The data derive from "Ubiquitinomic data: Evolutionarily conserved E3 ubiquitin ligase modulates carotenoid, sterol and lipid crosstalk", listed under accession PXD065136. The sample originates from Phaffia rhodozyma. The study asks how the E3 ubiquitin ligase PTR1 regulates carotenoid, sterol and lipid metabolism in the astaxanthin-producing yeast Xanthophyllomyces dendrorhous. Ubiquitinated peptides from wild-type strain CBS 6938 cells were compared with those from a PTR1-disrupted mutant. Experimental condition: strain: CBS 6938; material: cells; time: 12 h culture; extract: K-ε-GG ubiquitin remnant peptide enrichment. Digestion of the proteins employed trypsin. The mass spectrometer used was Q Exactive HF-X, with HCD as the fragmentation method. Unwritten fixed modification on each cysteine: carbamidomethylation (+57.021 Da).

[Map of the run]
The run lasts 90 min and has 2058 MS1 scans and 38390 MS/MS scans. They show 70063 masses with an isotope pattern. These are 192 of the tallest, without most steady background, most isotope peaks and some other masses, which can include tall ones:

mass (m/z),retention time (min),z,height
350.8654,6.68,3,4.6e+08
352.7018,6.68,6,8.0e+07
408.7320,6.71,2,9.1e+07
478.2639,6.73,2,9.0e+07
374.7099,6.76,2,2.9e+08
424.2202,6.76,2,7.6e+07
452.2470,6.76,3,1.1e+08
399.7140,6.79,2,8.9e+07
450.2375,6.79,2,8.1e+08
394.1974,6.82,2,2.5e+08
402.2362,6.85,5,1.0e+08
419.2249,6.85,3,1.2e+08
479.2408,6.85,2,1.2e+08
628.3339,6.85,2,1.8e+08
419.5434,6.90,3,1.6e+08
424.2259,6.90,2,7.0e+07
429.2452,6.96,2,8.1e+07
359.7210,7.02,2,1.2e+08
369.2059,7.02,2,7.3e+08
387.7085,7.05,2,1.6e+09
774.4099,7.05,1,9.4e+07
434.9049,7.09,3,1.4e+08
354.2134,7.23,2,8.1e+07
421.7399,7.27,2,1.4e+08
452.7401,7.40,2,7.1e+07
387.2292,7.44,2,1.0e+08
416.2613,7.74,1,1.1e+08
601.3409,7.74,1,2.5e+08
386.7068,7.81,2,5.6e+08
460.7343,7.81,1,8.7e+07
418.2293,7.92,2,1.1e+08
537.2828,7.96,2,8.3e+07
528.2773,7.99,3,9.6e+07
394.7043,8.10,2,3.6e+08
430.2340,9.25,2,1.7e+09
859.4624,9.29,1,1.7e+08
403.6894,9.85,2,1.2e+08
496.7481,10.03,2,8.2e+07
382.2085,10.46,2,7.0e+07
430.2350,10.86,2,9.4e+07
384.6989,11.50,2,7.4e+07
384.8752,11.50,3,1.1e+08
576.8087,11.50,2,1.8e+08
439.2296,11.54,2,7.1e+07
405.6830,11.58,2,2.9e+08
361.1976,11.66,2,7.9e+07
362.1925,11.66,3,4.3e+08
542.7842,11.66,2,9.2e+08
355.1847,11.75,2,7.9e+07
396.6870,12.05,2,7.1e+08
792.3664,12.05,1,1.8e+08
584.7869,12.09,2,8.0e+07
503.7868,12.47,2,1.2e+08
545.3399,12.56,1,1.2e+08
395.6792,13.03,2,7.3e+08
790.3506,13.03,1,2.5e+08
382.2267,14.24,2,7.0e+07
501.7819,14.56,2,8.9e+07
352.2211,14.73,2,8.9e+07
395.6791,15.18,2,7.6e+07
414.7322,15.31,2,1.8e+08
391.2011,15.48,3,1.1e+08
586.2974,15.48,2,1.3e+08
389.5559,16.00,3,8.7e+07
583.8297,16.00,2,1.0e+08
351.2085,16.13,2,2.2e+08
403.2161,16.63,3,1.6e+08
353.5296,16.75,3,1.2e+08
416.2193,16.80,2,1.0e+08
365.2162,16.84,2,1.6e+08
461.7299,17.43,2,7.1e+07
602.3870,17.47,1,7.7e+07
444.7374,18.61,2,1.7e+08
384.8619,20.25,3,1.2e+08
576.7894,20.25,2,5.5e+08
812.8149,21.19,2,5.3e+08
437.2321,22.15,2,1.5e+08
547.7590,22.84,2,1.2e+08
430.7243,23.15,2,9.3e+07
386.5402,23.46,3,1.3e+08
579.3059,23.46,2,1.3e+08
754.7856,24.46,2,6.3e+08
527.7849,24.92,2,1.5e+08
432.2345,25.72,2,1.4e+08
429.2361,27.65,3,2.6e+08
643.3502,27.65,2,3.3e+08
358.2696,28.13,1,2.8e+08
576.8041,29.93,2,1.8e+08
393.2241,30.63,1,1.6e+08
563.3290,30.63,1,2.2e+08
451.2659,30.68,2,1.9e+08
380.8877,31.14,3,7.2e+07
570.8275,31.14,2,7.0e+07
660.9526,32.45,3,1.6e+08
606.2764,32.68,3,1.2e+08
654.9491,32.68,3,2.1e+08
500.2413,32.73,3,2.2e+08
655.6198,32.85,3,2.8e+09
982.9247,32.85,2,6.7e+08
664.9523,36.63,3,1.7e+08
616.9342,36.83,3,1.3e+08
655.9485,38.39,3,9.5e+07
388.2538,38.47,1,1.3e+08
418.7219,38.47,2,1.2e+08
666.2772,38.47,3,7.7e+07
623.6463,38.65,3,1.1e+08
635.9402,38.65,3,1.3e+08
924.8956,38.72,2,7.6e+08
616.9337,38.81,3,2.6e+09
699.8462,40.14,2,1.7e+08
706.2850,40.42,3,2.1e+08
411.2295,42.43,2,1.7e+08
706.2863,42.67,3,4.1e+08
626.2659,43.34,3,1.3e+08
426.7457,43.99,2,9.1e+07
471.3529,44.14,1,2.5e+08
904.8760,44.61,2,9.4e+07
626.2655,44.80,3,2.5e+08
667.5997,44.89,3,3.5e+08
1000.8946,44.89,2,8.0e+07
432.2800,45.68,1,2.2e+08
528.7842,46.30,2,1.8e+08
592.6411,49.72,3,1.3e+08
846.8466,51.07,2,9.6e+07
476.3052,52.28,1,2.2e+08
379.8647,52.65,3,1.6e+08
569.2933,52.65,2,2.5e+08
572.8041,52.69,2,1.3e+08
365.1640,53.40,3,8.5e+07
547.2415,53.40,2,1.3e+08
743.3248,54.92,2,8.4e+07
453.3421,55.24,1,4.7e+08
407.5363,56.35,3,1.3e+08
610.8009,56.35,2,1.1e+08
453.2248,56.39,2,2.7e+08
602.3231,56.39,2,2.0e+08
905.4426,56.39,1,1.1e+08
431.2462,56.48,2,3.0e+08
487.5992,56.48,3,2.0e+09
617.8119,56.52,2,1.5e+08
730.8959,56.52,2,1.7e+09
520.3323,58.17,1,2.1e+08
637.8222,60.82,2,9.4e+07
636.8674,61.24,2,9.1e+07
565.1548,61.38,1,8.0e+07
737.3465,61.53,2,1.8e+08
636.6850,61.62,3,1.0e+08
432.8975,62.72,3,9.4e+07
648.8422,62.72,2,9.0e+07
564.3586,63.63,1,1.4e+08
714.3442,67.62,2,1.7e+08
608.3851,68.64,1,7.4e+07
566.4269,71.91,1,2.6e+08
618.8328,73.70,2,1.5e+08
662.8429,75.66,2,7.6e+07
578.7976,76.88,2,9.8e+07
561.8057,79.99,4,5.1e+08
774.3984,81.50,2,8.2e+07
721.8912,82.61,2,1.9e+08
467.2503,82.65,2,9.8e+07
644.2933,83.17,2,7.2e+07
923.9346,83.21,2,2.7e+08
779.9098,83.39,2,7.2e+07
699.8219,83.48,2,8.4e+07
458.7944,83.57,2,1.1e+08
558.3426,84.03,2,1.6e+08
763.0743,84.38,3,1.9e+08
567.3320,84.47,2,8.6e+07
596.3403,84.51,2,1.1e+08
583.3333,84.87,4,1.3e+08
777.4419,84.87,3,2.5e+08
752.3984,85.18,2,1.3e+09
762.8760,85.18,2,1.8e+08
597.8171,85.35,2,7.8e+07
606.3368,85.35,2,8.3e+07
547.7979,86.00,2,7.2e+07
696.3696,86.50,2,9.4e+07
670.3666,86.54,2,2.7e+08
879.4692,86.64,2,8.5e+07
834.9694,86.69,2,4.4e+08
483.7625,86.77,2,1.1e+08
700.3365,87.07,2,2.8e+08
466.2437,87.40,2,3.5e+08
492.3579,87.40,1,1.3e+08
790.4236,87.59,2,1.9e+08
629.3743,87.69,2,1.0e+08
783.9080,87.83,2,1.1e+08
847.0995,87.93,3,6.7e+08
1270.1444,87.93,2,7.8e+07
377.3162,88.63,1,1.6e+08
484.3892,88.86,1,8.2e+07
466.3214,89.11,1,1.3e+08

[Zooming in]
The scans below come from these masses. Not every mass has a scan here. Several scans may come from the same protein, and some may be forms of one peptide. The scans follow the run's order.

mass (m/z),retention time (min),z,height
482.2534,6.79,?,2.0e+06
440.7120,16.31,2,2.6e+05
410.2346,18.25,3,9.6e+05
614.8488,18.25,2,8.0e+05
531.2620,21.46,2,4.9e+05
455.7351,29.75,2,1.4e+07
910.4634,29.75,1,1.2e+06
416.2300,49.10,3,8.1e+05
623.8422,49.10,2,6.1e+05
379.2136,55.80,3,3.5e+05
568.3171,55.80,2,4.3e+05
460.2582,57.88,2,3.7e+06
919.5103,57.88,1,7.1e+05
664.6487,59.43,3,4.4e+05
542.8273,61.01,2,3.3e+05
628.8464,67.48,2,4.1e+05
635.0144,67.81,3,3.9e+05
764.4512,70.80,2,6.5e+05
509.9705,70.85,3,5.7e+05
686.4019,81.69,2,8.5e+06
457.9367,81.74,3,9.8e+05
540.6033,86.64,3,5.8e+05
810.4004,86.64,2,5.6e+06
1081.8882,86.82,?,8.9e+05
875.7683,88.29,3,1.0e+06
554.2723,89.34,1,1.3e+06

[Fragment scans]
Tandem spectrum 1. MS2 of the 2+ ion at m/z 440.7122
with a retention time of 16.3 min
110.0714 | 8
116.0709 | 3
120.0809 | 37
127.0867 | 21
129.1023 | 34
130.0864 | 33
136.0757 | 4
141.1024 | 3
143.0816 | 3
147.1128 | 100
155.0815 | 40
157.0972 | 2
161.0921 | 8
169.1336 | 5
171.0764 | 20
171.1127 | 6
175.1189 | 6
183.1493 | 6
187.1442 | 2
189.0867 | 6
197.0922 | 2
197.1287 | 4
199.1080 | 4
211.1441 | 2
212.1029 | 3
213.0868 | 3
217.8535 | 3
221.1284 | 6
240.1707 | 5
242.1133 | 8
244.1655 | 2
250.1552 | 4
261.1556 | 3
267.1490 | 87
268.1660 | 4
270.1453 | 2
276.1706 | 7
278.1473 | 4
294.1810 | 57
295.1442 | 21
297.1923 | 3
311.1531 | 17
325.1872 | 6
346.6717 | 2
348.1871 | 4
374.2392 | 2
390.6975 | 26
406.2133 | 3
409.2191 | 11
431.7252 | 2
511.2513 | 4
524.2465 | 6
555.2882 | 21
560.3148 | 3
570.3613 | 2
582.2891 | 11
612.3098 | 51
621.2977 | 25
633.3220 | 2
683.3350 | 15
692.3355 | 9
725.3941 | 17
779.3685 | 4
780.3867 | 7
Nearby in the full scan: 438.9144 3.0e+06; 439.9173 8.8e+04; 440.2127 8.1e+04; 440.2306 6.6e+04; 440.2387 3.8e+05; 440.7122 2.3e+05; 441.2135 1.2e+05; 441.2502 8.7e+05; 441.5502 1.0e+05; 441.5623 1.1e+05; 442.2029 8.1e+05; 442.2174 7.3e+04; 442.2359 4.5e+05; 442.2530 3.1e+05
Ions assigned: 175.1189 y1, 409.2191 y3, 524.2465 y4, 621.2977 y5, 311.1531 y5(2+), 692.3355 y6, 346.6717 y6(2+), 779.3685 y7, 189.0867 b2, 171.0764 b2-H2O, 242.1133 b3-H2O, 161.0921 a2, 136.0757 immonium Y
Call: TSAPDYAR - 0.99
Protein: Magnesium-dependent phosphatase (A0A0F7SP69, Phaffia rhodozyma)

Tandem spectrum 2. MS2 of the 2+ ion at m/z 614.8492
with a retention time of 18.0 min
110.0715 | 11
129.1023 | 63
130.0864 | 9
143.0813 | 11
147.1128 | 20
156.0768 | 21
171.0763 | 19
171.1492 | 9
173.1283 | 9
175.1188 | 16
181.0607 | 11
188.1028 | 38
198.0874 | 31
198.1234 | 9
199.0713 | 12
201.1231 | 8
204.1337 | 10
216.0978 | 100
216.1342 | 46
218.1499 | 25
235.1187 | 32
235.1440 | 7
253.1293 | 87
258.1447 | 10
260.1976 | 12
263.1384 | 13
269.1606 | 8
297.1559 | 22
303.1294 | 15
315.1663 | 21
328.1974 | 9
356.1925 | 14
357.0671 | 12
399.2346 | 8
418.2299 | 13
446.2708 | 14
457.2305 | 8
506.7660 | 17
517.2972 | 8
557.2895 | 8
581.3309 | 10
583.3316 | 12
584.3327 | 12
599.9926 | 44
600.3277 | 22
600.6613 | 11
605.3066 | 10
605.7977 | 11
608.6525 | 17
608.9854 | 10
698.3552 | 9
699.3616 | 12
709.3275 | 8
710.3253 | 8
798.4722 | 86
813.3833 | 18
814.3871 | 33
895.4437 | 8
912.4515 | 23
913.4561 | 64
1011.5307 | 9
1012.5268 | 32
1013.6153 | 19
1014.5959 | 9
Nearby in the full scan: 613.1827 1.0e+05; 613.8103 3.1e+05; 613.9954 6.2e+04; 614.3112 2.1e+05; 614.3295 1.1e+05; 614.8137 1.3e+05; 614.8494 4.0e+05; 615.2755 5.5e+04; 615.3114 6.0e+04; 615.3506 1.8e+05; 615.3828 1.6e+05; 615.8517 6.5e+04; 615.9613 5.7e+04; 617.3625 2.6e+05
Ions assigned: 147.1128 y1, 218.1499 y2, 418.2299 y4, 517.2972 y5, 798.4722 y8, 216.0978 b2, 303.1294 b3, 129.1023 y1-H2O, 130.0864 y1-NH3, 201.1231 y2-NH3, 198.0874 b2-H2O, 199.0713 b2-NH3, 188.1028 a2, 581.3309 internal-PAIVAE
Call: SQSKPAIVAEAK - 0.99
Protein: Dihydrolipoamide acetyltransferase (A0A0F7SH37, Phaffia rhodozyma)

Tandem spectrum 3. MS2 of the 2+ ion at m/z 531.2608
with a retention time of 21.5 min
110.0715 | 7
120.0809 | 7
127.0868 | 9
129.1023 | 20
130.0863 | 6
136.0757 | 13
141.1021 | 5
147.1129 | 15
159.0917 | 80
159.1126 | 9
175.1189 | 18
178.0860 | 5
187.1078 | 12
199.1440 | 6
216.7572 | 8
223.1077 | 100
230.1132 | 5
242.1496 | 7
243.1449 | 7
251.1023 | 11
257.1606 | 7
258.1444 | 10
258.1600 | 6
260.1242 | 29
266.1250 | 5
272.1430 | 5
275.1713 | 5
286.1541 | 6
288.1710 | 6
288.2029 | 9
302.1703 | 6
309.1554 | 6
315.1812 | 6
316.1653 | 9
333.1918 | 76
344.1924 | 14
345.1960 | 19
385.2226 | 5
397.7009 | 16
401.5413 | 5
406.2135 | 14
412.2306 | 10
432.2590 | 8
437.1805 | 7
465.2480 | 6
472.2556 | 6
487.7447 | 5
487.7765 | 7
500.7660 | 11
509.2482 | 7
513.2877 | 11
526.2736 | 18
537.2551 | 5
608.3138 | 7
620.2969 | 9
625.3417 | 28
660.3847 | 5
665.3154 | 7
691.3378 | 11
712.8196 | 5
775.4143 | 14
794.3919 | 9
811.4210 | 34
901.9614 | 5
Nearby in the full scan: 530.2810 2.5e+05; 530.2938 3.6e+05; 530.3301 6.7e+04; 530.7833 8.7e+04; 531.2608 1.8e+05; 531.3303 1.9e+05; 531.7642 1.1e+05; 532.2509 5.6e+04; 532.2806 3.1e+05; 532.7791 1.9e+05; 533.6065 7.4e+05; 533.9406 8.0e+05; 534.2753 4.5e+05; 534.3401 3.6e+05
Ions assigned: 147.1129 y1, 275.1713 y2, 412.2306 y3, 526.2736 y4, 625.3417 y5, 811.4210 y6, 406.2135 y6(2+), 487.7447 y7(2+), 251.1023 b2, 437.1805 b3, 129.1023 y1-H2O, 130.0863 y1-NH3, 257.1606 y2-H2O, 258.1444 y2-NH3, 509.2482 y4-NH3, 608.3138 y5-NH3, 794.3919 y6-NH3, 397.7009 y6-NH3(2+), 223.1077 a2, 258.1600 internal-WV-CO, 266.1250 internal-HQ, 286.1541 internal-WV, 537.2551 internal-WVNH, 110.0715 immonium H, 136.0757 immonium Y, 159.0917 immonium W
Call: SYWVNHQK - 0.99
Protein: Nucleic acid-binding, OB-fold (A0A0F7SMU2, Phaffia rhodozyma)

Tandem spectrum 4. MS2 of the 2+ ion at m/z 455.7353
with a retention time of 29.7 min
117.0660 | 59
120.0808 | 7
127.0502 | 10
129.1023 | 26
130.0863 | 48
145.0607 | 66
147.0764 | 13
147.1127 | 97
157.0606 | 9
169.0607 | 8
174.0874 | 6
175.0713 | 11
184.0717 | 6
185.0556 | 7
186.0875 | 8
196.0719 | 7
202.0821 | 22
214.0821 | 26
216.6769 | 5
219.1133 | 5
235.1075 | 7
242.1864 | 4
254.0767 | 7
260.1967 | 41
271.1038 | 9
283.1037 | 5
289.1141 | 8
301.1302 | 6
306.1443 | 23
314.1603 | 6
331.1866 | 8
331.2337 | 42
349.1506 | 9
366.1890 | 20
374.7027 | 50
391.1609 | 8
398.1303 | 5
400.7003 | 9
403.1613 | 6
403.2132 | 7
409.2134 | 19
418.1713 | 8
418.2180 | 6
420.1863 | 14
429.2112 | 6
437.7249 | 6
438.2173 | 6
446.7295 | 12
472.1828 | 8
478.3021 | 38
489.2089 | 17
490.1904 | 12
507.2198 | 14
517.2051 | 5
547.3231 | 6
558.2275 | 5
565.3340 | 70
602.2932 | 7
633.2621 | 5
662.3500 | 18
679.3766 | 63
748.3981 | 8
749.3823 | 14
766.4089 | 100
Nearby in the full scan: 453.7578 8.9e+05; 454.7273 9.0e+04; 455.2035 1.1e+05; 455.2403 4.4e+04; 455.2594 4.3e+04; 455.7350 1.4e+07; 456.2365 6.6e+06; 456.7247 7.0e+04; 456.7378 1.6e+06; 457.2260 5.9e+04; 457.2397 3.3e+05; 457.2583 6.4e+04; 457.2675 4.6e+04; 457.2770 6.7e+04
Ions assigned: 147.1127 y1, 260.1967 y2, 331.2337 y3, 478.3021 y4, 565.3340 y5, 679.3766 y6, 766.4089 y7, 145.0607 b2, 129.1023 y1-H2O, 130.0863 y1-NH3, 242.1864 y2-H2O, 547.3231 y5-H2O, 662.3500 y6-NH3, 331.1866 y6-H2O(2+), 748.3981 y7-H2O, 749.3823 y7-NH3, 374.7027 y7-H2O(2+), 418.2180 y8-H2O(2+), 127.0502 b2-H2O, 214.0821 b3-H2O, 633.2621 b7-H2O, 117.0660 a2, 446.7295 prec-H2O(2+), 147.0764 internal-SS-CO, 157.0606 internal-SS-H2O, 174.0874 internal-SN-CO, 175.0713 internal-SS, 184.0717 internal-SN-H2O, 202.0821 internal-SN, 219.1133 internal-FA, 235.1075 internal-SF, 271.1038 internal-SSN-H2O, 289.1141 internal-SSN, 306.1443 internal-SFA, 349.1506 internal-NSF, 420.1863 internal-NSFA, 120.0808 immonium F
Call: GSSNSFAIK - 0.99
Protein: 40s ribosomal protein s5-1 (A0A0F7SQ88, Phaffia rhodozyma)

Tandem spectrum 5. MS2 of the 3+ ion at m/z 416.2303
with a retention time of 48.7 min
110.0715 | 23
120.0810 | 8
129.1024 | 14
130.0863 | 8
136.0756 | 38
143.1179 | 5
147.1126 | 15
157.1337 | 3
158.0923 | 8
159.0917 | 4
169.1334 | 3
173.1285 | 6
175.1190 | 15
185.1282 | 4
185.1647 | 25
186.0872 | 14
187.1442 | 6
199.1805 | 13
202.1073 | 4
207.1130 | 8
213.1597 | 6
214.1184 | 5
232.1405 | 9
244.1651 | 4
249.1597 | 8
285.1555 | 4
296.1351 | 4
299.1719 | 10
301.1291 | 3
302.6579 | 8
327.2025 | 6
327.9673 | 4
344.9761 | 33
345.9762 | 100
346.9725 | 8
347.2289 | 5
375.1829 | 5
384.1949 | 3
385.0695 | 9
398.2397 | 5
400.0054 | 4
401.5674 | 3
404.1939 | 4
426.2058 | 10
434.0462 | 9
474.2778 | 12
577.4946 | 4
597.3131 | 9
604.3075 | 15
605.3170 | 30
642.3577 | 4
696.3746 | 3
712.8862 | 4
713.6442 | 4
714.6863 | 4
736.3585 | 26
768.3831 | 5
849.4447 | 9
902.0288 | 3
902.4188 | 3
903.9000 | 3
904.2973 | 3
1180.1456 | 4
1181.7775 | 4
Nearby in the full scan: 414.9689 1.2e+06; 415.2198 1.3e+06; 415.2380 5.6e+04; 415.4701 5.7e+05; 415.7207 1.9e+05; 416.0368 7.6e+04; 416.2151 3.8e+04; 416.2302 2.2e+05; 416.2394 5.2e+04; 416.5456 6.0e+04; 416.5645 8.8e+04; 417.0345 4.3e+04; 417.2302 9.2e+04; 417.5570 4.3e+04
Ions assigned: 175.1190 y1, 232.1405 y2, 474.2778 y3, 605.3170 y4, 736.3585 y5, 849.4447 y6, 213.1597 b2, 327.2025 b3, 398.2397 b4, 642.3577 b6, 158.0923 y1-NH3, 185.1647 a2, 285.1555 internal-VNA, 299.1719 internal-NAL
Call: LVNALMMK(gg)GR - 0.99
Protein: 40s ribosomal protein s5-1 (A0A0F7SQ88, Phaffia rhodozyma)

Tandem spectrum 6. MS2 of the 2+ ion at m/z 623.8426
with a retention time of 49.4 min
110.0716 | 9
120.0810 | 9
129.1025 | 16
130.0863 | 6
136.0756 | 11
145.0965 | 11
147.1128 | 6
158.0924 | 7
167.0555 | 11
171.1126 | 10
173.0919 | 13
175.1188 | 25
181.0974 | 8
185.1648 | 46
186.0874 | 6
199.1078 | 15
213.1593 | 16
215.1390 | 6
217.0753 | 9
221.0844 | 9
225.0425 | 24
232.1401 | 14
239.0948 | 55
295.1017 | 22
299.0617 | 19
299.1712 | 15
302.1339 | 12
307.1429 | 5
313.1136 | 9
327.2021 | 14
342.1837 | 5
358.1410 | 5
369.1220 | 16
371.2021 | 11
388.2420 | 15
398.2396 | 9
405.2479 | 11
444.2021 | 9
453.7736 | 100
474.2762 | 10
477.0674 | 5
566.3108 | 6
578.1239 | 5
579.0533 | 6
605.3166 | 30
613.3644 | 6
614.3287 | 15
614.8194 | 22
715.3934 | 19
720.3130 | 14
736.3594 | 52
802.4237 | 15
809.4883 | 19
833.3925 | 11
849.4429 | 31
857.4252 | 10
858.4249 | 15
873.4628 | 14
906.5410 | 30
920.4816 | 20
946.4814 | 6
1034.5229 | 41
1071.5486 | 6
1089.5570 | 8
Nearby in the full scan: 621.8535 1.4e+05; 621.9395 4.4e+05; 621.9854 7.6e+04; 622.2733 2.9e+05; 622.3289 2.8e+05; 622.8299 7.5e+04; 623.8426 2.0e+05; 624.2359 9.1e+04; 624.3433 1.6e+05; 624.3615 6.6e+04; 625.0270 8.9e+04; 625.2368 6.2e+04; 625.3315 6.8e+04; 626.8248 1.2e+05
The same neutral mass as scan 5, at another charge. Shared peaks include that scan's b3, b4, y1, y2, y3, y4, y5 and y6.
Ions assigned: 175.1188 y1, 232.1401 y2, 474.2762 y3, 605.3166 y4, 736.3594 y5, 849.4429 y6, 920.4816 y7, 1034.5229 y8, 213.1593 b2, 327.2021 b3, 398.2396 b4, 158.0924 y1-NH3, 185.1648 a2, 299.1712 internal-NAL
Call: LVNALMMK(gg)GR - 0.99
Protein: 40s ribosomal protein s5-1 (A0A0F7SQ88, Phaffia rhodozyma)
Likely also present: TAELLFEHCK, 2+, precursor 624.31. Ions: 147.1128 y1, 173.0919 b2, 302.1339 b3, 307.1429 y2, 444.2021 y3, 720.3130 y5, 833.3925 y6, 946.4814 y7

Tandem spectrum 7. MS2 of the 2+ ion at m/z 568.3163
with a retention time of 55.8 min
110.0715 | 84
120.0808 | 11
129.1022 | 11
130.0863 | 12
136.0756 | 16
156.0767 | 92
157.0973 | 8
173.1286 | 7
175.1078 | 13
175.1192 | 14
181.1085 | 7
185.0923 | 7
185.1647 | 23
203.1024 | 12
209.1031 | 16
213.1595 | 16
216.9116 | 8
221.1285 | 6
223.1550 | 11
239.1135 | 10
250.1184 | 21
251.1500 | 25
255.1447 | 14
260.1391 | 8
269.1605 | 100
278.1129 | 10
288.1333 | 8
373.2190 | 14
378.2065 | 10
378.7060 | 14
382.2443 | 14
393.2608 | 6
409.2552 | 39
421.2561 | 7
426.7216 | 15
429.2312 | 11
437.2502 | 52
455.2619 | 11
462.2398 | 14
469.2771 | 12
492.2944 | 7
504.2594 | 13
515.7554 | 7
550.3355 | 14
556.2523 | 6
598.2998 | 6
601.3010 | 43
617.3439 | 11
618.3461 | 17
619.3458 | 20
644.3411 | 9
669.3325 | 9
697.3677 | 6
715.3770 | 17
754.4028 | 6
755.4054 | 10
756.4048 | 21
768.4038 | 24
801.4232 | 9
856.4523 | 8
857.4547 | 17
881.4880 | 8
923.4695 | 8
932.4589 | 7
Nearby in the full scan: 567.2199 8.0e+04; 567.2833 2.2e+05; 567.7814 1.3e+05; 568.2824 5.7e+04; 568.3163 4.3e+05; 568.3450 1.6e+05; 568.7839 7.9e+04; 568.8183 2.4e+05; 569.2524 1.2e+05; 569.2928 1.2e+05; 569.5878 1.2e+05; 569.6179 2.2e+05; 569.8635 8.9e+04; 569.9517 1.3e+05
Ions assigned: 156.0767 y1, 255.1447 y2, 644.3411 y5, 715.3770 y6, 426.7216 y7(2+), 923.4695 y8, 462.2398 y8(2+), 213.1595 b2, 421.2561 b4, 492.2944 b5, 768.4038 b7, 881.4880 b8, 697.3677 y6-H2O, 185.1647 a2, 393.2608 a4, 110.0715 immonium H, 120.0808 immonium F
Call: IVAHAFEIVH - 0.99
Protein: 40s ribosomal protein s5-1 (A0A0F7SQ88, Phaffia rhodozyma)

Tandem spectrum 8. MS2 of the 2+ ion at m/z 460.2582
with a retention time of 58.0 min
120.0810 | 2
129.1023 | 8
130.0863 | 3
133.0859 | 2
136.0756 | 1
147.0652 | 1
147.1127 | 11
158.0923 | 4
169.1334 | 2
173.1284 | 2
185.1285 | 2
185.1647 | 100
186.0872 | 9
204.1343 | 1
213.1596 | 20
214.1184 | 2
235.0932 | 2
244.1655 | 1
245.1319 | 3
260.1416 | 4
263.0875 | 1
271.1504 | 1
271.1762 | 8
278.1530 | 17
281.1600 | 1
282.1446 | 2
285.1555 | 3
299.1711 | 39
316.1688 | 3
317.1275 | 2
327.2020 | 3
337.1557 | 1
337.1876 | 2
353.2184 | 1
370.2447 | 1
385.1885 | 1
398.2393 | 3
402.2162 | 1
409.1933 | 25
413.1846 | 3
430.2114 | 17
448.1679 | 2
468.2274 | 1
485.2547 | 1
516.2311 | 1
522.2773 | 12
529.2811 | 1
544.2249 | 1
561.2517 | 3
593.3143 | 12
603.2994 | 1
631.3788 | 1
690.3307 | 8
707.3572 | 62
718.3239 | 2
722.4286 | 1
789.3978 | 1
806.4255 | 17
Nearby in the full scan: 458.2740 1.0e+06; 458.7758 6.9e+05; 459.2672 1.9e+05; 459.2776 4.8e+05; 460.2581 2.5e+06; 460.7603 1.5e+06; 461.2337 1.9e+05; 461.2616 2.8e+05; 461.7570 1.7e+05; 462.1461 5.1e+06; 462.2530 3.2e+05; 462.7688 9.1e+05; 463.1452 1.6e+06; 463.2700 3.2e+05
Against scan 5, this peptide measures about 327.17 Da lighter. Recurring here: that scan's b2, b3 and b4. Shifted by that mass: that scan's y3 to 147.1127 (y1 here), y4 to 278.1530 (y2 here), y5 to 409.1933 (y3 here), y6 to 522.2773 (y4 here).
Ions assigned: 147.1127 y1, 278.1530 y2, 409.1933 y3, 522.2773 y4, 593.3143 y5, 707.3572 y6, 806.4255 y7, 213.1596 b2, 327.2020 b3, 398.2393 b4, 129.1023 y1-H2O, 130.0863 y1-NH3, 260.1416 y2-H2O, 690.3307 y6-NH3, 789.3978 y7-NH3, 185.1647 a2, 370.2447 a4, 158.0923 internal-NA-CO, 185.1285 internal-AL, 186.0872 internal-NA, 214.1184 internal-VN, 235.0932 internal-MM-CO, 245.1319 internal-LM, 263.0875 internal-MM, 285.1555 internal-VNA, 299.1711 internal-NAL, 316.1688 internal-ALM, 430.2114 internal-NALM
Call: LVNALMMK - 0.99
Protein: 40s ribosomal protein s5-1 (A0A0F7SQ88, Phaffia rhodozyma)

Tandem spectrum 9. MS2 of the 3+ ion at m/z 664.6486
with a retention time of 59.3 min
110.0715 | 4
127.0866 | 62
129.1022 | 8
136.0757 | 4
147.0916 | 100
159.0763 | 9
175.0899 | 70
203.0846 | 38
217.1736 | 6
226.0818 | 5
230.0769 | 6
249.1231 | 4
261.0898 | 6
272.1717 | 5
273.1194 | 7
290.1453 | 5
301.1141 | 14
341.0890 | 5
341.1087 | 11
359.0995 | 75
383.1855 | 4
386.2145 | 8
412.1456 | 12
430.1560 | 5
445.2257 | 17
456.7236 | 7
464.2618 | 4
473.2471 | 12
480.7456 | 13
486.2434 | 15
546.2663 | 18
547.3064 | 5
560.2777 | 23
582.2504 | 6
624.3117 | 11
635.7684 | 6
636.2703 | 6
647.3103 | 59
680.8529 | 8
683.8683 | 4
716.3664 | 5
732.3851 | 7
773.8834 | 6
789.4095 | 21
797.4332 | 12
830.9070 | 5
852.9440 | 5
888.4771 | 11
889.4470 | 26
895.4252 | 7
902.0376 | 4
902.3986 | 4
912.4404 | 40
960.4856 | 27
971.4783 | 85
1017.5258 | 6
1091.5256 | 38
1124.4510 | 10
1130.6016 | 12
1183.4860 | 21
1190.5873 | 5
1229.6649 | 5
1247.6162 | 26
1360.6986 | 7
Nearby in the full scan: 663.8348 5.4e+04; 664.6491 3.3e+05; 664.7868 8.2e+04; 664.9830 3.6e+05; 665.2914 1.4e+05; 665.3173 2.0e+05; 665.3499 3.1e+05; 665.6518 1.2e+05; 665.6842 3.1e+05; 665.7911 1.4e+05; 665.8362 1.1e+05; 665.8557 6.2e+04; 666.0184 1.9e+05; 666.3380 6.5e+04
Ions assigned: 272.1717 y2, 386.2145 y4, 473.2471 y5, 560.2777 y6, 647.3103 y7, 889.4470 y8, 445.2257 y8(2+), 960.4856 y9, 480.7456 y9(2+), 1091.5256 y10, 546.2663 y10(2+), 1190.5873 y11, 1247.6162 y12, 624.3117 y12(2+), 1360.6986 y13, 680.8529 y13(2+), 716.3664 y14(2+), 773.8834 y15(2+), 830.9070 y16(2+), 895.4252 y17(2+), 203.0846 b2, 175.0899 a2, 301.1141 internal-NDA, 430.1560 internal-ENDA
Call: AMENDALGVMAK(gg)SSSGGPR - 0.99
Protein: Palmitoyltransferase (A0A0F7STU5, Phaffia rhodozyma)
Likely also present: TGNQGVAHVLEVGGQGTIEK, 3+, precursor 665.35. Ions: 159.0763 b2, 273.1194 b3, 547.3064 y5, 732.3851 y7, 789.4095 y8, 888.4771 y9, 1017.5258 y10, 1130.6016 y11, 1229.6649 y12

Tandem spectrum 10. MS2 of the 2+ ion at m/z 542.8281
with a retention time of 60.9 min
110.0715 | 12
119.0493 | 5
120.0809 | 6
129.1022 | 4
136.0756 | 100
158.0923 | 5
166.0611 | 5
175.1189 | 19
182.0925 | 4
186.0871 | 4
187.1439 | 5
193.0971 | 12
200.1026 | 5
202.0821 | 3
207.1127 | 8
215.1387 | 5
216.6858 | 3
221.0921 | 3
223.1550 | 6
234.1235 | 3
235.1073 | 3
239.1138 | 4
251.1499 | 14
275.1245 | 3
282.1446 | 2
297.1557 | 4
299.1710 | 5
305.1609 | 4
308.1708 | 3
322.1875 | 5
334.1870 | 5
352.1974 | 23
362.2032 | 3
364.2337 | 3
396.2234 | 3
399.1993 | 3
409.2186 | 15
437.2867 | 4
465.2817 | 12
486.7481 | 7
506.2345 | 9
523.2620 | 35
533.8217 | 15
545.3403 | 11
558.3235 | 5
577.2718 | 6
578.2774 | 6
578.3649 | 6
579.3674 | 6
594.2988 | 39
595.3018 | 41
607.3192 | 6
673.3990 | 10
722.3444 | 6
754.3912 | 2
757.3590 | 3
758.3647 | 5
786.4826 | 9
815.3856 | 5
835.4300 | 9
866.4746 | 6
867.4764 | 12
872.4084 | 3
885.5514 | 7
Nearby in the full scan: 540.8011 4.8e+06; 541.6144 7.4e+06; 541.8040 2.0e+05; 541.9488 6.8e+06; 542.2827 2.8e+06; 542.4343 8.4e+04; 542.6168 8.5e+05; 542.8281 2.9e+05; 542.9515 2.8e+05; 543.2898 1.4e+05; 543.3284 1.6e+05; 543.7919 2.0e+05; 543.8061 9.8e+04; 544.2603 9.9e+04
Ions assigned: 175.1189 y1, 545.3403 y5, 673.3990 y6, 786.4826 y7, 885.5514 y8, 200.1026 b2, 299.1710 b3, 158.0923 y1-NH3, 182.0925 b2-H2O, 282.1446 b3-NH3, 533.8217 prec-H2O(2+)
Call: QAVLQGLVTR - 0.99
Protein: Dihydrolipoamide acetyltransferase (A0A0F7SH37, Phaffia rhodozyma)
Likely also present: LTHILSSGGYANSFR, 3+, precursor 541.62. Ions: 215.1387 b2, 322.1875 y2, 352.1974 b3, 409.2186 y3, 465.2817 b4, 523.2620 y4, 578.3649 b5, 594.2988 y5, 757.3590 y6, 866.4746 b9

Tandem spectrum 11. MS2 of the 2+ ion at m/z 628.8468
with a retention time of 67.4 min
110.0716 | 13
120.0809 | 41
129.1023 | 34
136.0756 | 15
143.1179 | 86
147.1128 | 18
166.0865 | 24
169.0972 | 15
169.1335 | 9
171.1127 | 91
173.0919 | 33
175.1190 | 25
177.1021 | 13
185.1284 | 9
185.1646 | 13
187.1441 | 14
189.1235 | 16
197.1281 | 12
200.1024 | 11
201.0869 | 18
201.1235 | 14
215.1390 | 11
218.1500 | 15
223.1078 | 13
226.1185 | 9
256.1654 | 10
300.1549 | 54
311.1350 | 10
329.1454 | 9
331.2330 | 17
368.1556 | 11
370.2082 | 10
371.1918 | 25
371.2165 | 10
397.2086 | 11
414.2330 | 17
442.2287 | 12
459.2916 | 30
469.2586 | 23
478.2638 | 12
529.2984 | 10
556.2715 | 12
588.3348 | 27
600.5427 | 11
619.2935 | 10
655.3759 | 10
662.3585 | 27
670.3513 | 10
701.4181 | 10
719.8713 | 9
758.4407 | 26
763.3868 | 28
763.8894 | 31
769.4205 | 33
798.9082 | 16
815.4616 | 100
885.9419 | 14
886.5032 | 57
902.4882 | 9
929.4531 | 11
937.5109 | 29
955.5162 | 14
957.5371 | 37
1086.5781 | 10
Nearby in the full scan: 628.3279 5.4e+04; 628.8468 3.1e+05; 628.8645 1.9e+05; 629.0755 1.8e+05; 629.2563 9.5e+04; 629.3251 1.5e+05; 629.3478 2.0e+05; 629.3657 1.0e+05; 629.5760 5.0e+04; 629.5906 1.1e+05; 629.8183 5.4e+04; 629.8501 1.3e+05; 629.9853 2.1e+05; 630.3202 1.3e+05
Ions assigned: 147.1128 y1, 218.1500 y2, 331.2330 y3, 459.2916 y5, 588.3348 y6, 701.4181 y7, 758.4407 y8, 815.4616 y9, 886.5032 y10, 957.5371 y11, 1086.5781 y12, 171.1127 b2, 300.1549 b3, 371.1918 b4, 442.2287 b5, 556.2715 b7, 129.1023 y1-H2O, 201.1235 y2-NH3, 143.1179 a2, 414.2330 a5, 173.0919 internal-EA-CO, 185.1284 internal-AL, 200.1024 internal-AAG, 201.0869 internal-EA, 256.1654 internal-ALA, 329.1454 internal-EAAG
Call: GLEAAGGIEGALAK - 0.99
Protein: Uncharacterized protein (A0A0F7SK65, Phaffia rhodozyma)

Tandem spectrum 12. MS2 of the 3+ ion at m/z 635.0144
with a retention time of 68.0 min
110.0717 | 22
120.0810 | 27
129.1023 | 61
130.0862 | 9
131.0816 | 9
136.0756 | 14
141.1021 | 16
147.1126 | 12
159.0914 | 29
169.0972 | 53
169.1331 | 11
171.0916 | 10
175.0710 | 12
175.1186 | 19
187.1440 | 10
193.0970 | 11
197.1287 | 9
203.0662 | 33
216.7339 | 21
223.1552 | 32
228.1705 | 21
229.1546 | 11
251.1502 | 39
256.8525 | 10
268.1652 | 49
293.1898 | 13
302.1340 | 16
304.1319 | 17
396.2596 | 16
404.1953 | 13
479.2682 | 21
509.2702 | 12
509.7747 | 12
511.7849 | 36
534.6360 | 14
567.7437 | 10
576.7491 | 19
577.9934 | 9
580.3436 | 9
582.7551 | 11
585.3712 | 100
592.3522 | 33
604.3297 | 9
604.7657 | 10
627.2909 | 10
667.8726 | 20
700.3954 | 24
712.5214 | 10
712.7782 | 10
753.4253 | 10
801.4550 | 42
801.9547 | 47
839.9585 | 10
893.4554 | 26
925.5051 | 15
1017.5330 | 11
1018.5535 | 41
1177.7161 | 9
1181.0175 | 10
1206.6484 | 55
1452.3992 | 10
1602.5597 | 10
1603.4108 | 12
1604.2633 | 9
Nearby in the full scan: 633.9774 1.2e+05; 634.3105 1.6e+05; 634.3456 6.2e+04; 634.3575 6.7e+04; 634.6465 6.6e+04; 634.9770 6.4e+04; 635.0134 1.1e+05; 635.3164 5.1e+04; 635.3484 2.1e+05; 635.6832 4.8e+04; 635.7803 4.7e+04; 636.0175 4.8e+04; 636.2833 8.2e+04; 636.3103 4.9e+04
Ions assigned: 175.1186 y1, 585.3712 y5, 293.1898 y5(2+), 700.3954 y6, 925.5051 y8, 511.7849 y9(2+), 1206.6484 y11, 667.8726 y12(2+), 801.4550 y15(2+), 534.6360 y15(3+), 203.0662 b2, 302.1340 b3, 175.0710 a2, 268.1652 internal-VPA, 396.2596 internal-PAVK, 580.3436 internal-PAVKPS, 801.9547 y15(2+) M+1
Call: SDVPAVKPSPPQDPLSLR - 0.99
Protein: Dihydrolipoamide acetyltransferase (A0A0F7SH37, Phaffia rhodozyma)

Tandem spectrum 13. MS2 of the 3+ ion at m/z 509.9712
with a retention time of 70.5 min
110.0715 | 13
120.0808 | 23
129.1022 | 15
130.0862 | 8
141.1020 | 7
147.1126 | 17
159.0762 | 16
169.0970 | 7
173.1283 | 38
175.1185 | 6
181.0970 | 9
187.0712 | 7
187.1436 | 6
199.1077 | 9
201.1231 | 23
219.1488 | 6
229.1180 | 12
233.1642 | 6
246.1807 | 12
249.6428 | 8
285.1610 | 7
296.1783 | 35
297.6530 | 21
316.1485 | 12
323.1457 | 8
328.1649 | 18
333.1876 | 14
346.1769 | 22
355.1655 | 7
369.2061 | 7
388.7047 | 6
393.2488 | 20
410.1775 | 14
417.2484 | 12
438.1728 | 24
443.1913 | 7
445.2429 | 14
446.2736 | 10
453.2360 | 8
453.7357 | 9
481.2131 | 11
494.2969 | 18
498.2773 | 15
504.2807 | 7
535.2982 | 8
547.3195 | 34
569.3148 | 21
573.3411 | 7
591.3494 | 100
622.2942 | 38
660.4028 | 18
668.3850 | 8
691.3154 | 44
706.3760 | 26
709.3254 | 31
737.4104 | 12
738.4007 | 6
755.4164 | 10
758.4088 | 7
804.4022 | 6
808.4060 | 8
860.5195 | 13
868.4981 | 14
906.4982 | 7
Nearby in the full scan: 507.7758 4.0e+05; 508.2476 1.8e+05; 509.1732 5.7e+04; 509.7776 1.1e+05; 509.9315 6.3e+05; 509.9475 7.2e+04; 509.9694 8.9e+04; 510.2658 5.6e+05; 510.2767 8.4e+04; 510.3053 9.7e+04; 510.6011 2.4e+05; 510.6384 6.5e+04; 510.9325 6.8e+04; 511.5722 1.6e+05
Ions assigned: 175.1185 y1, 333.1876 y3, 446.2736 y4, 547.3195 y5, 660.4028 y6, 860.5195 y8, 498.2773 b4, 249.6428 b4(2+), 569.3148 b5, 285.1610 b5(2+), 668.3850 b6, 755.4164 b7, 868.4981 b8, 120.0808 b2-NH3(2+), 737.4104 b7-H2O, 369.2061 b7-H2O(2+)
Call: RVNQAVSLLTIGTR - 0.99
Protein: 40s ribosomal protein s5-1 (A0A0F7SQ88, Phaffia rhodozyma)
Likely also present: DANHAISLDPTFVK, 3+, precursor 509.93. Ions: 147.1126 y1, 187.0712 b2, 246.1807 y2, 393.2488 y3, 438.1728 b4, 494.2969 y4, 591.3494 y5, 622.2942 b6, 706.3760 y6, 709.3254 b7, 906.4982 y8

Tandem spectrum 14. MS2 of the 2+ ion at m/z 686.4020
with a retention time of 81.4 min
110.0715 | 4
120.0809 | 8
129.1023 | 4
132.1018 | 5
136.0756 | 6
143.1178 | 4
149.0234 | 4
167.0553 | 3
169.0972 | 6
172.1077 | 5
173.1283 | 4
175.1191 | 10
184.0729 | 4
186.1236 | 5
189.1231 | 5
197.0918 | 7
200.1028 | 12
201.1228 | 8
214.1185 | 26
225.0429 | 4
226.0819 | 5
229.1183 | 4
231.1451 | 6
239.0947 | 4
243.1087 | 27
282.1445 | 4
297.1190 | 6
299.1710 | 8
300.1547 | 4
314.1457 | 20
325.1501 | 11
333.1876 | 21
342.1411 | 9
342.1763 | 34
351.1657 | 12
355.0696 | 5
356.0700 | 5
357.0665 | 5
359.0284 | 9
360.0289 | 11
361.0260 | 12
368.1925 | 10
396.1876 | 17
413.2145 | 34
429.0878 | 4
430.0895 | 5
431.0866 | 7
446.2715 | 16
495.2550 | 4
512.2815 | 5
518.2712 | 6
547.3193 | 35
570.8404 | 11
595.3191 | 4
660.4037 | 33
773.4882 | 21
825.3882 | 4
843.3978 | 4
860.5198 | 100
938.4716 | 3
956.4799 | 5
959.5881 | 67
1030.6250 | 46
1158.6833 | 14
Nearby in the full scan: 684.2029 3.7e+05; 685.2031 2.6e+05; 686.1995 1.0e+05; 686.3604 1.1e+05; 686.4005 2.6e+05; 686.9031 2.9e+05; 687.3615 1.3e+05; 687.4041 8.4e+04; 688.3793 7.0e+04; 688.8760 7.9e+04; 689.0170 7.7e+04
Compared with scan 13, this peptide measures about 156.10 Da lighter. Shared peaks include scan 13's y1, y3, y4, y5, y6 and y8. Moved by the same mass: scan 13's b4 to 342.1763 (b3 here), b5 to 413.2145 (b4 here), b6 to 512.2815 (b5 here).
Ions assigned: 175.1191 y1, 333.1876 y3, 446.2715 y4, 547.3193 y5, 660.4037 y6, 773.4882 y7, 860.5198 y8, 959.5881 y9, 1030.6250 y10, 1158.6833 y11, 214.1185 b2, 342.1763 b3, 413.2145 b4, 512.2815 b5, 570.8404 y11-H2O(2+), 197.0918 b2-NH3, 325.1501 b3-NH3, 396.1876 b4-NH3, 495.2550 b5-NH3, 186.1236 a2, 172.1077 internal-QA-CO, 173.1283 internal-SL-CO, 200.1028 internal-QA, 201.1228 internal-SL, 243.1087 internal-NQ, 299.1710 internal-QAV, 314.1457 internal-NQA
Call: VNQAVSLLTIGTR - 0.99
Protein: 40s ribosomal protein s5-1 (A0A0F7SQ88, Phaffia rhodozyma)

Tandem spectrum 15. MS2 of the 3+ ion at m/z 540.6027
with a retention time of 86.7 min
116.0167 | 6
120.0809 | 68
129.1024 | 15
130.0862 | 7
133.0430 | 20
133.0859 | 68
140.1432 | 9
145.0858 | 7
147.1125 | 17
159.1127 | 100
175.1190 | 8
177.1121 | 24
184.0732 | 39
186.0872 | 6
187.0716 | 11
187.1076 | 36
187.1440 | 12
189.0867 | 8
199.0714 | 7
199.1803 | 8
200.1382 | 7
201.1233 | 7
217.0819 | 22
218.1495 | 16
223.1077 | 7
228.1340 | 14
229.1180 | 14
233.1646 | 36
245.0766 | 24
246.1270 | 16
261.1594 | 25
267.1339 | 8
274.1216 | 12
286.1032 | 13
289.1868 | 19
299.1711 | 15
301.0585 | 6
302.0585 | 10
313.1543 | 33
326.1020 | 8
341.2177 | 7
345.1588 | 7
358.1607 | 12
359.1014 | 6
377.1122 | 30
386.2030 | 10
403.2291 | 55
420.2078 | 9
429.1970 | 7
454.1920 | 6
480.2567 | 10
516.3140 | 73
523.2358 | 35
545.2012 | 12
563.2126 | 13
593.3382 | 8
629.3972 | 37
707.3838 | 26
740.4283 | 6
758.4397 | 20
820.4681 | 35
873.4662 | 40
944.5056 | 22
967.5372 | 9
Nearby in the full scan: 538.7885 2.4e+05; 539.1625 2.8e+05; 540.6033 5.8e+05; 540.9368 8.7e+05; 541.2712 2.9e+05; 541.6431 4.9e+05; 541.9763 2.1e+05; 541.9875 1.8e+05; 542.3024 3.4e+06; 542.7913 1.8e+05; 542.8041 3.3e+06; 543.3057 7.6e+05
Ions assigned: 147.1125 y1, 218.1495 y2, 289.1868 y3, 403.2291 y4, 516.3140 y5, 629.3972 y6, 758.4397 y7, 873.4662 y8, 944.5056 y9, 187.1076 b2, 563.2126 b5, 129.1024 y1-H2O, 130.0862 y1-NH3, 200.1382 y2-H2O, 201.1233 y2-NH3, 386.2030 y4-NH3, 740.4283 y7-H2O, 545.2012 b5-H2O, 159.1127 a2, 299.1711 internal-INA, 341.2177 internal-LIN, 345.1588 internal-CLA, 358.1607 internal-DEL, 359.1014 internal-SEC-H2O, 377.1122 internal-SEC, 429.1970 internal-LADE, 133.0430 immonium C(cam)
Call: SVSECLADELINAAK - 0.99
Protein: 40s ribosomal protein s5-1 (A0A0F7SQ88, Phaffia rhodozyma)

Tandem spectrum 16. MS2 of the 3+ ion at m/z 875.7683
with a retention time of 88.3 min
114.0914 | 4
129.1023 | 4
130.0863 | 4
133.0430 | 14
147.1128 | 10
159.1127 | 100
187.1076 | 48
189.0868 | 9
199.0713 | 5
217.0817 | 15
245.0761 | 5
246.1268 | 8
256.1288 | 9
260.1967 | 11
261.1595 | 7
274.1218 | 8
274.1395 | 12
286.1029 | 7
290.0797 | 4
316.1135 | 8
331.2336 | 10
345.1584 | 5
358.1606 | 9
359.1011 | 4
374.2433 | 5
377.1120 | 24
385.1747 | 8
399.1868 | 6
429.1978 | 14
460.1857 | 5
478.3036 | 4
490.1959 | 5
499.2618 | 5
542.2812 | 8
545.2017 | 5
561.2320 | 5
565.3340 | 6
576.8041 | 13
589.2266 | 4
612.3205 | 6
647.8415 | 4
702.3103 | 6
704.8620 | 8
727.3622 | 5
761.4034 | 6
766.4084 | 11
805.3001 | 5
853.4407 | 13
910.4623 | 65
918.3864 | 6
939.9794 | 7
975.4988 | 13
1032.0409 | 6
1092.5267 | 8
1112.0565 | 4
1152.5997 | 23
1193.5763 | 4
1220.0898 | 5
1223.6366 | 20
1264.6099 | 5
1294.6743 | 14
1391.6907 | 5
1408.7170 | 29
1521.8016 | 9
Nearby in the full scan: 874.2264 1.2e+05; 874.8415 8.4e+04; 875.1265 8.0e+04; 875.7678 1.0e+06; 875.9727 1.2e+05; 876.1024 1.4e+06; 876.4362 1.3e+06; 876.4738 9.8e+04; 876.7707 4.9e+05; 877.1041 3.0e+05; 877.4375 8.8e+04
Relative to scan 15, this peptide measures about 1005.50 Da heavier. Recurring here: that scan's b2 and y1. Moved by the same mass: scan 15's y2 to 1223.6366 (y11 here), y3 to 1294.6743 (y12 here), y4 to 1408.7170 (y13 here), y5 to 1521.8016 (y14 here).
Ions assigned: 147.1128 y1, 260.1967 y2, 331.2336 y3, 478.3036 y4, 565.3340 y5, 766.4084 y7, 853.4407 y8, 910.4623 y9, 1152.5997 y10, 576.8041 y10(2+), 1223.6366 y11, 612.3205 y11(2+), 1294.6743 y12, 647.8415 y12(2+), 1408.7170 y13, 704.8620 y13(2+), 1521.8016 y14, 761.4034 y14(2+), 939.9794 y17(2+), 975.4988 y18(2+), 1032.0409 y19(2+), 1112.0565 y20(2+), 1220.0898 y22(2+), 187.1076 b2, 274.1395 b3, 129.1023 y1-H2O, 130.0863 y1-NH3, 1391.6907 y13-NH3, 256.1288 b3-H2O, 385.1747 b4-H2O, 545.2017 b5-H2O, 159.1127 a2, 189.0868 internal-SE-CO, 199.0713 internal-SE-H2O, 217.0817 internal-SE, 245.0761 internal-DE, 246.1268 internal-CL-CO, 274.1218 internal-CL, 290.0797 internal-EC, 316.1135 internal-ADE, 345.1584 internal-CLA, 358.1606 internal-DEL, 359.1011 internal-SEC-H2O, 377.1120 internal-SEC, 429.1978 internal-LADE, 460.1857 internal-CLAD, 490.1959 internal-SECL, 499.2618 internal-NAAK(gg), 133.0430 immonium C(cam)
Call: SVSECLADELINAAK(gg)GSSNSFAIK - 0.99
Protein: 40s ribosomal protein s5-1 (A0A0F7SQ88, Phaffia rhodozyma)

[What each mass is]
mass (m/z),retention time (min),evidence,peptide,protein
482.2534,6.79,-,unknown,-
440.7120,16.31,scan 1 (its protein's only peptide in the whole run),TSAPDYAR,Magnesium-dependent phosphatase (A0A0F7SP69) (rests on one peptide)
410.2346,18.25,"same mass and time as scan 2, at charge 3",SQSKPAIVAEAK,Dihydrolipoamide acetyltransferase (A0A0F7SH37)
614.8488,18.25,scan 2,SQSKPAIVAEAK,Dihydrolipoamide acetyltransferase (A0A0F7SH37)
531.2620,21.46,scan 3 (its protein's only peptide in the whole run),SYWVNHQK,"Nucleic acid-binding, OB-fold (A0A0F7SMU2) (rests on one peptide)"
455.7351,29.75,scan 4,GSSNSFAIK,40s ribosomal protein s5-1 (A0A0F7SQ88)
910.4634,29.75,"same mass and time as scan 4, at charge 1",GSSNSFAIK,40s ribosomal protein s5-1 (A0A0F7SQ88)
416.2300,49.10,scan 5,LVNALMMK(gg)GR,40s ribosomal protein s5-1 (A0A0F7SQ88)
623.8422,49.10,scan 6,LVNALMMK(gg)GR,40s ribosomal protein s5-1 (A0A0F7SQ88)
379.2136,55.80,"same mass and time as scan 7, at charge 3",IVAHAFEIVH,40s ribosomal protein s5-1 (A0A0F7SQ88)
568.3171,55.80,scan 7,IVAHAFEIVH,40s ribosomal protein s5-1 (A0A0F7SQ88)
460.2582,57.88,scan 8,LVNALMMK,40s ribosomal protein s5-1 (A0A0F7SQ88)
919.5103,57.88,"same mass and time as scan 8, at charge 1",LVNALMMK,40s ribosomal protein s5-1 (A0A0F7SQ88)
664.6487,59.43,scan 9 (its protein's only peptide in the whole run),AMENDALGVMAK(gg)SSSGGPR,Palmitoyltransferase (A0A0F7STU5) (rests on one peptide)
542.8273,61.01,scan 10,QAVLQGLVTR,Dihydrolipoamide acetyltransferase (A0A0F7SH37)
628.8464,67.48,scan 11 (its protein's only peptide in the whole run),GLEAAGGIEGALAK,Uncharacterized protein (A0A0F7SK65) (rests on one peptide)
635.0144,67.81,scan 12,SDVPAVKPSPPQDPLSLR,Dihydrolipoamide acetyltransferase (A0A0F7SH37)
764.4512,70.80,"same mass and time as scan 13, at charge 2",RVNQAVSLLTIGTR,40s ribosomal protein s5-1 (A0A0F7SQ88)
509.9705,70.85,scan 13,RVNQAVSLLTIGTR,40s ribosomal protein s5-1 (A0A0F7SQ88)
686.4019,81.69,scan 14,VNQAVSLLTIGTR,40s ribosomal protein s5-1 (A0A0F7SQ88)
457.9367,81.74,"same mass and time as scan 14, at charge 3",VNQAVSLLTIGTR,40s ribosomal protein s5-1 (A0A0F7SQ88)
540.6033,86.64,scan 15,SVSECLADELINAAK,40s ribosomal protein s5-1 (A0A0F7SQ88)
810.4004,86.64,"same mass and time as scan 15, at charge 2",SVSECLADELINAAK,40s ribosomal protein s5-1 (A0A0F7SQ88)
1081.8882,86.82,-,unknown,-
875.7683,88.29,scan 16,SVSECLADELINAAK(gg)GSSNSFAIK,40s ribosomal protein s5-1 (A0A0F7SQ88)
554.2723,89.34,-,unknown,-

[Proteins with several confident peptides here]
- Scans 2, 10 and 12: 3 peptides of Dihydrolipoamide acetyltransferase (A0A0F7SH37, Phaffia rhodozyma). These scans cover residues 250-277 and 304-315 of its 326 residues.
- Scans 4, 5, 6, 7, 8, 13, 14, 15 and 16: 8 peptides of 40s ribosomal protein s5-1 (A0A0F7SQ88, Phaffia rhodozyma). These scans cover residues 76-85, 96-105, 150-163 and 172-195 of its 208 residues.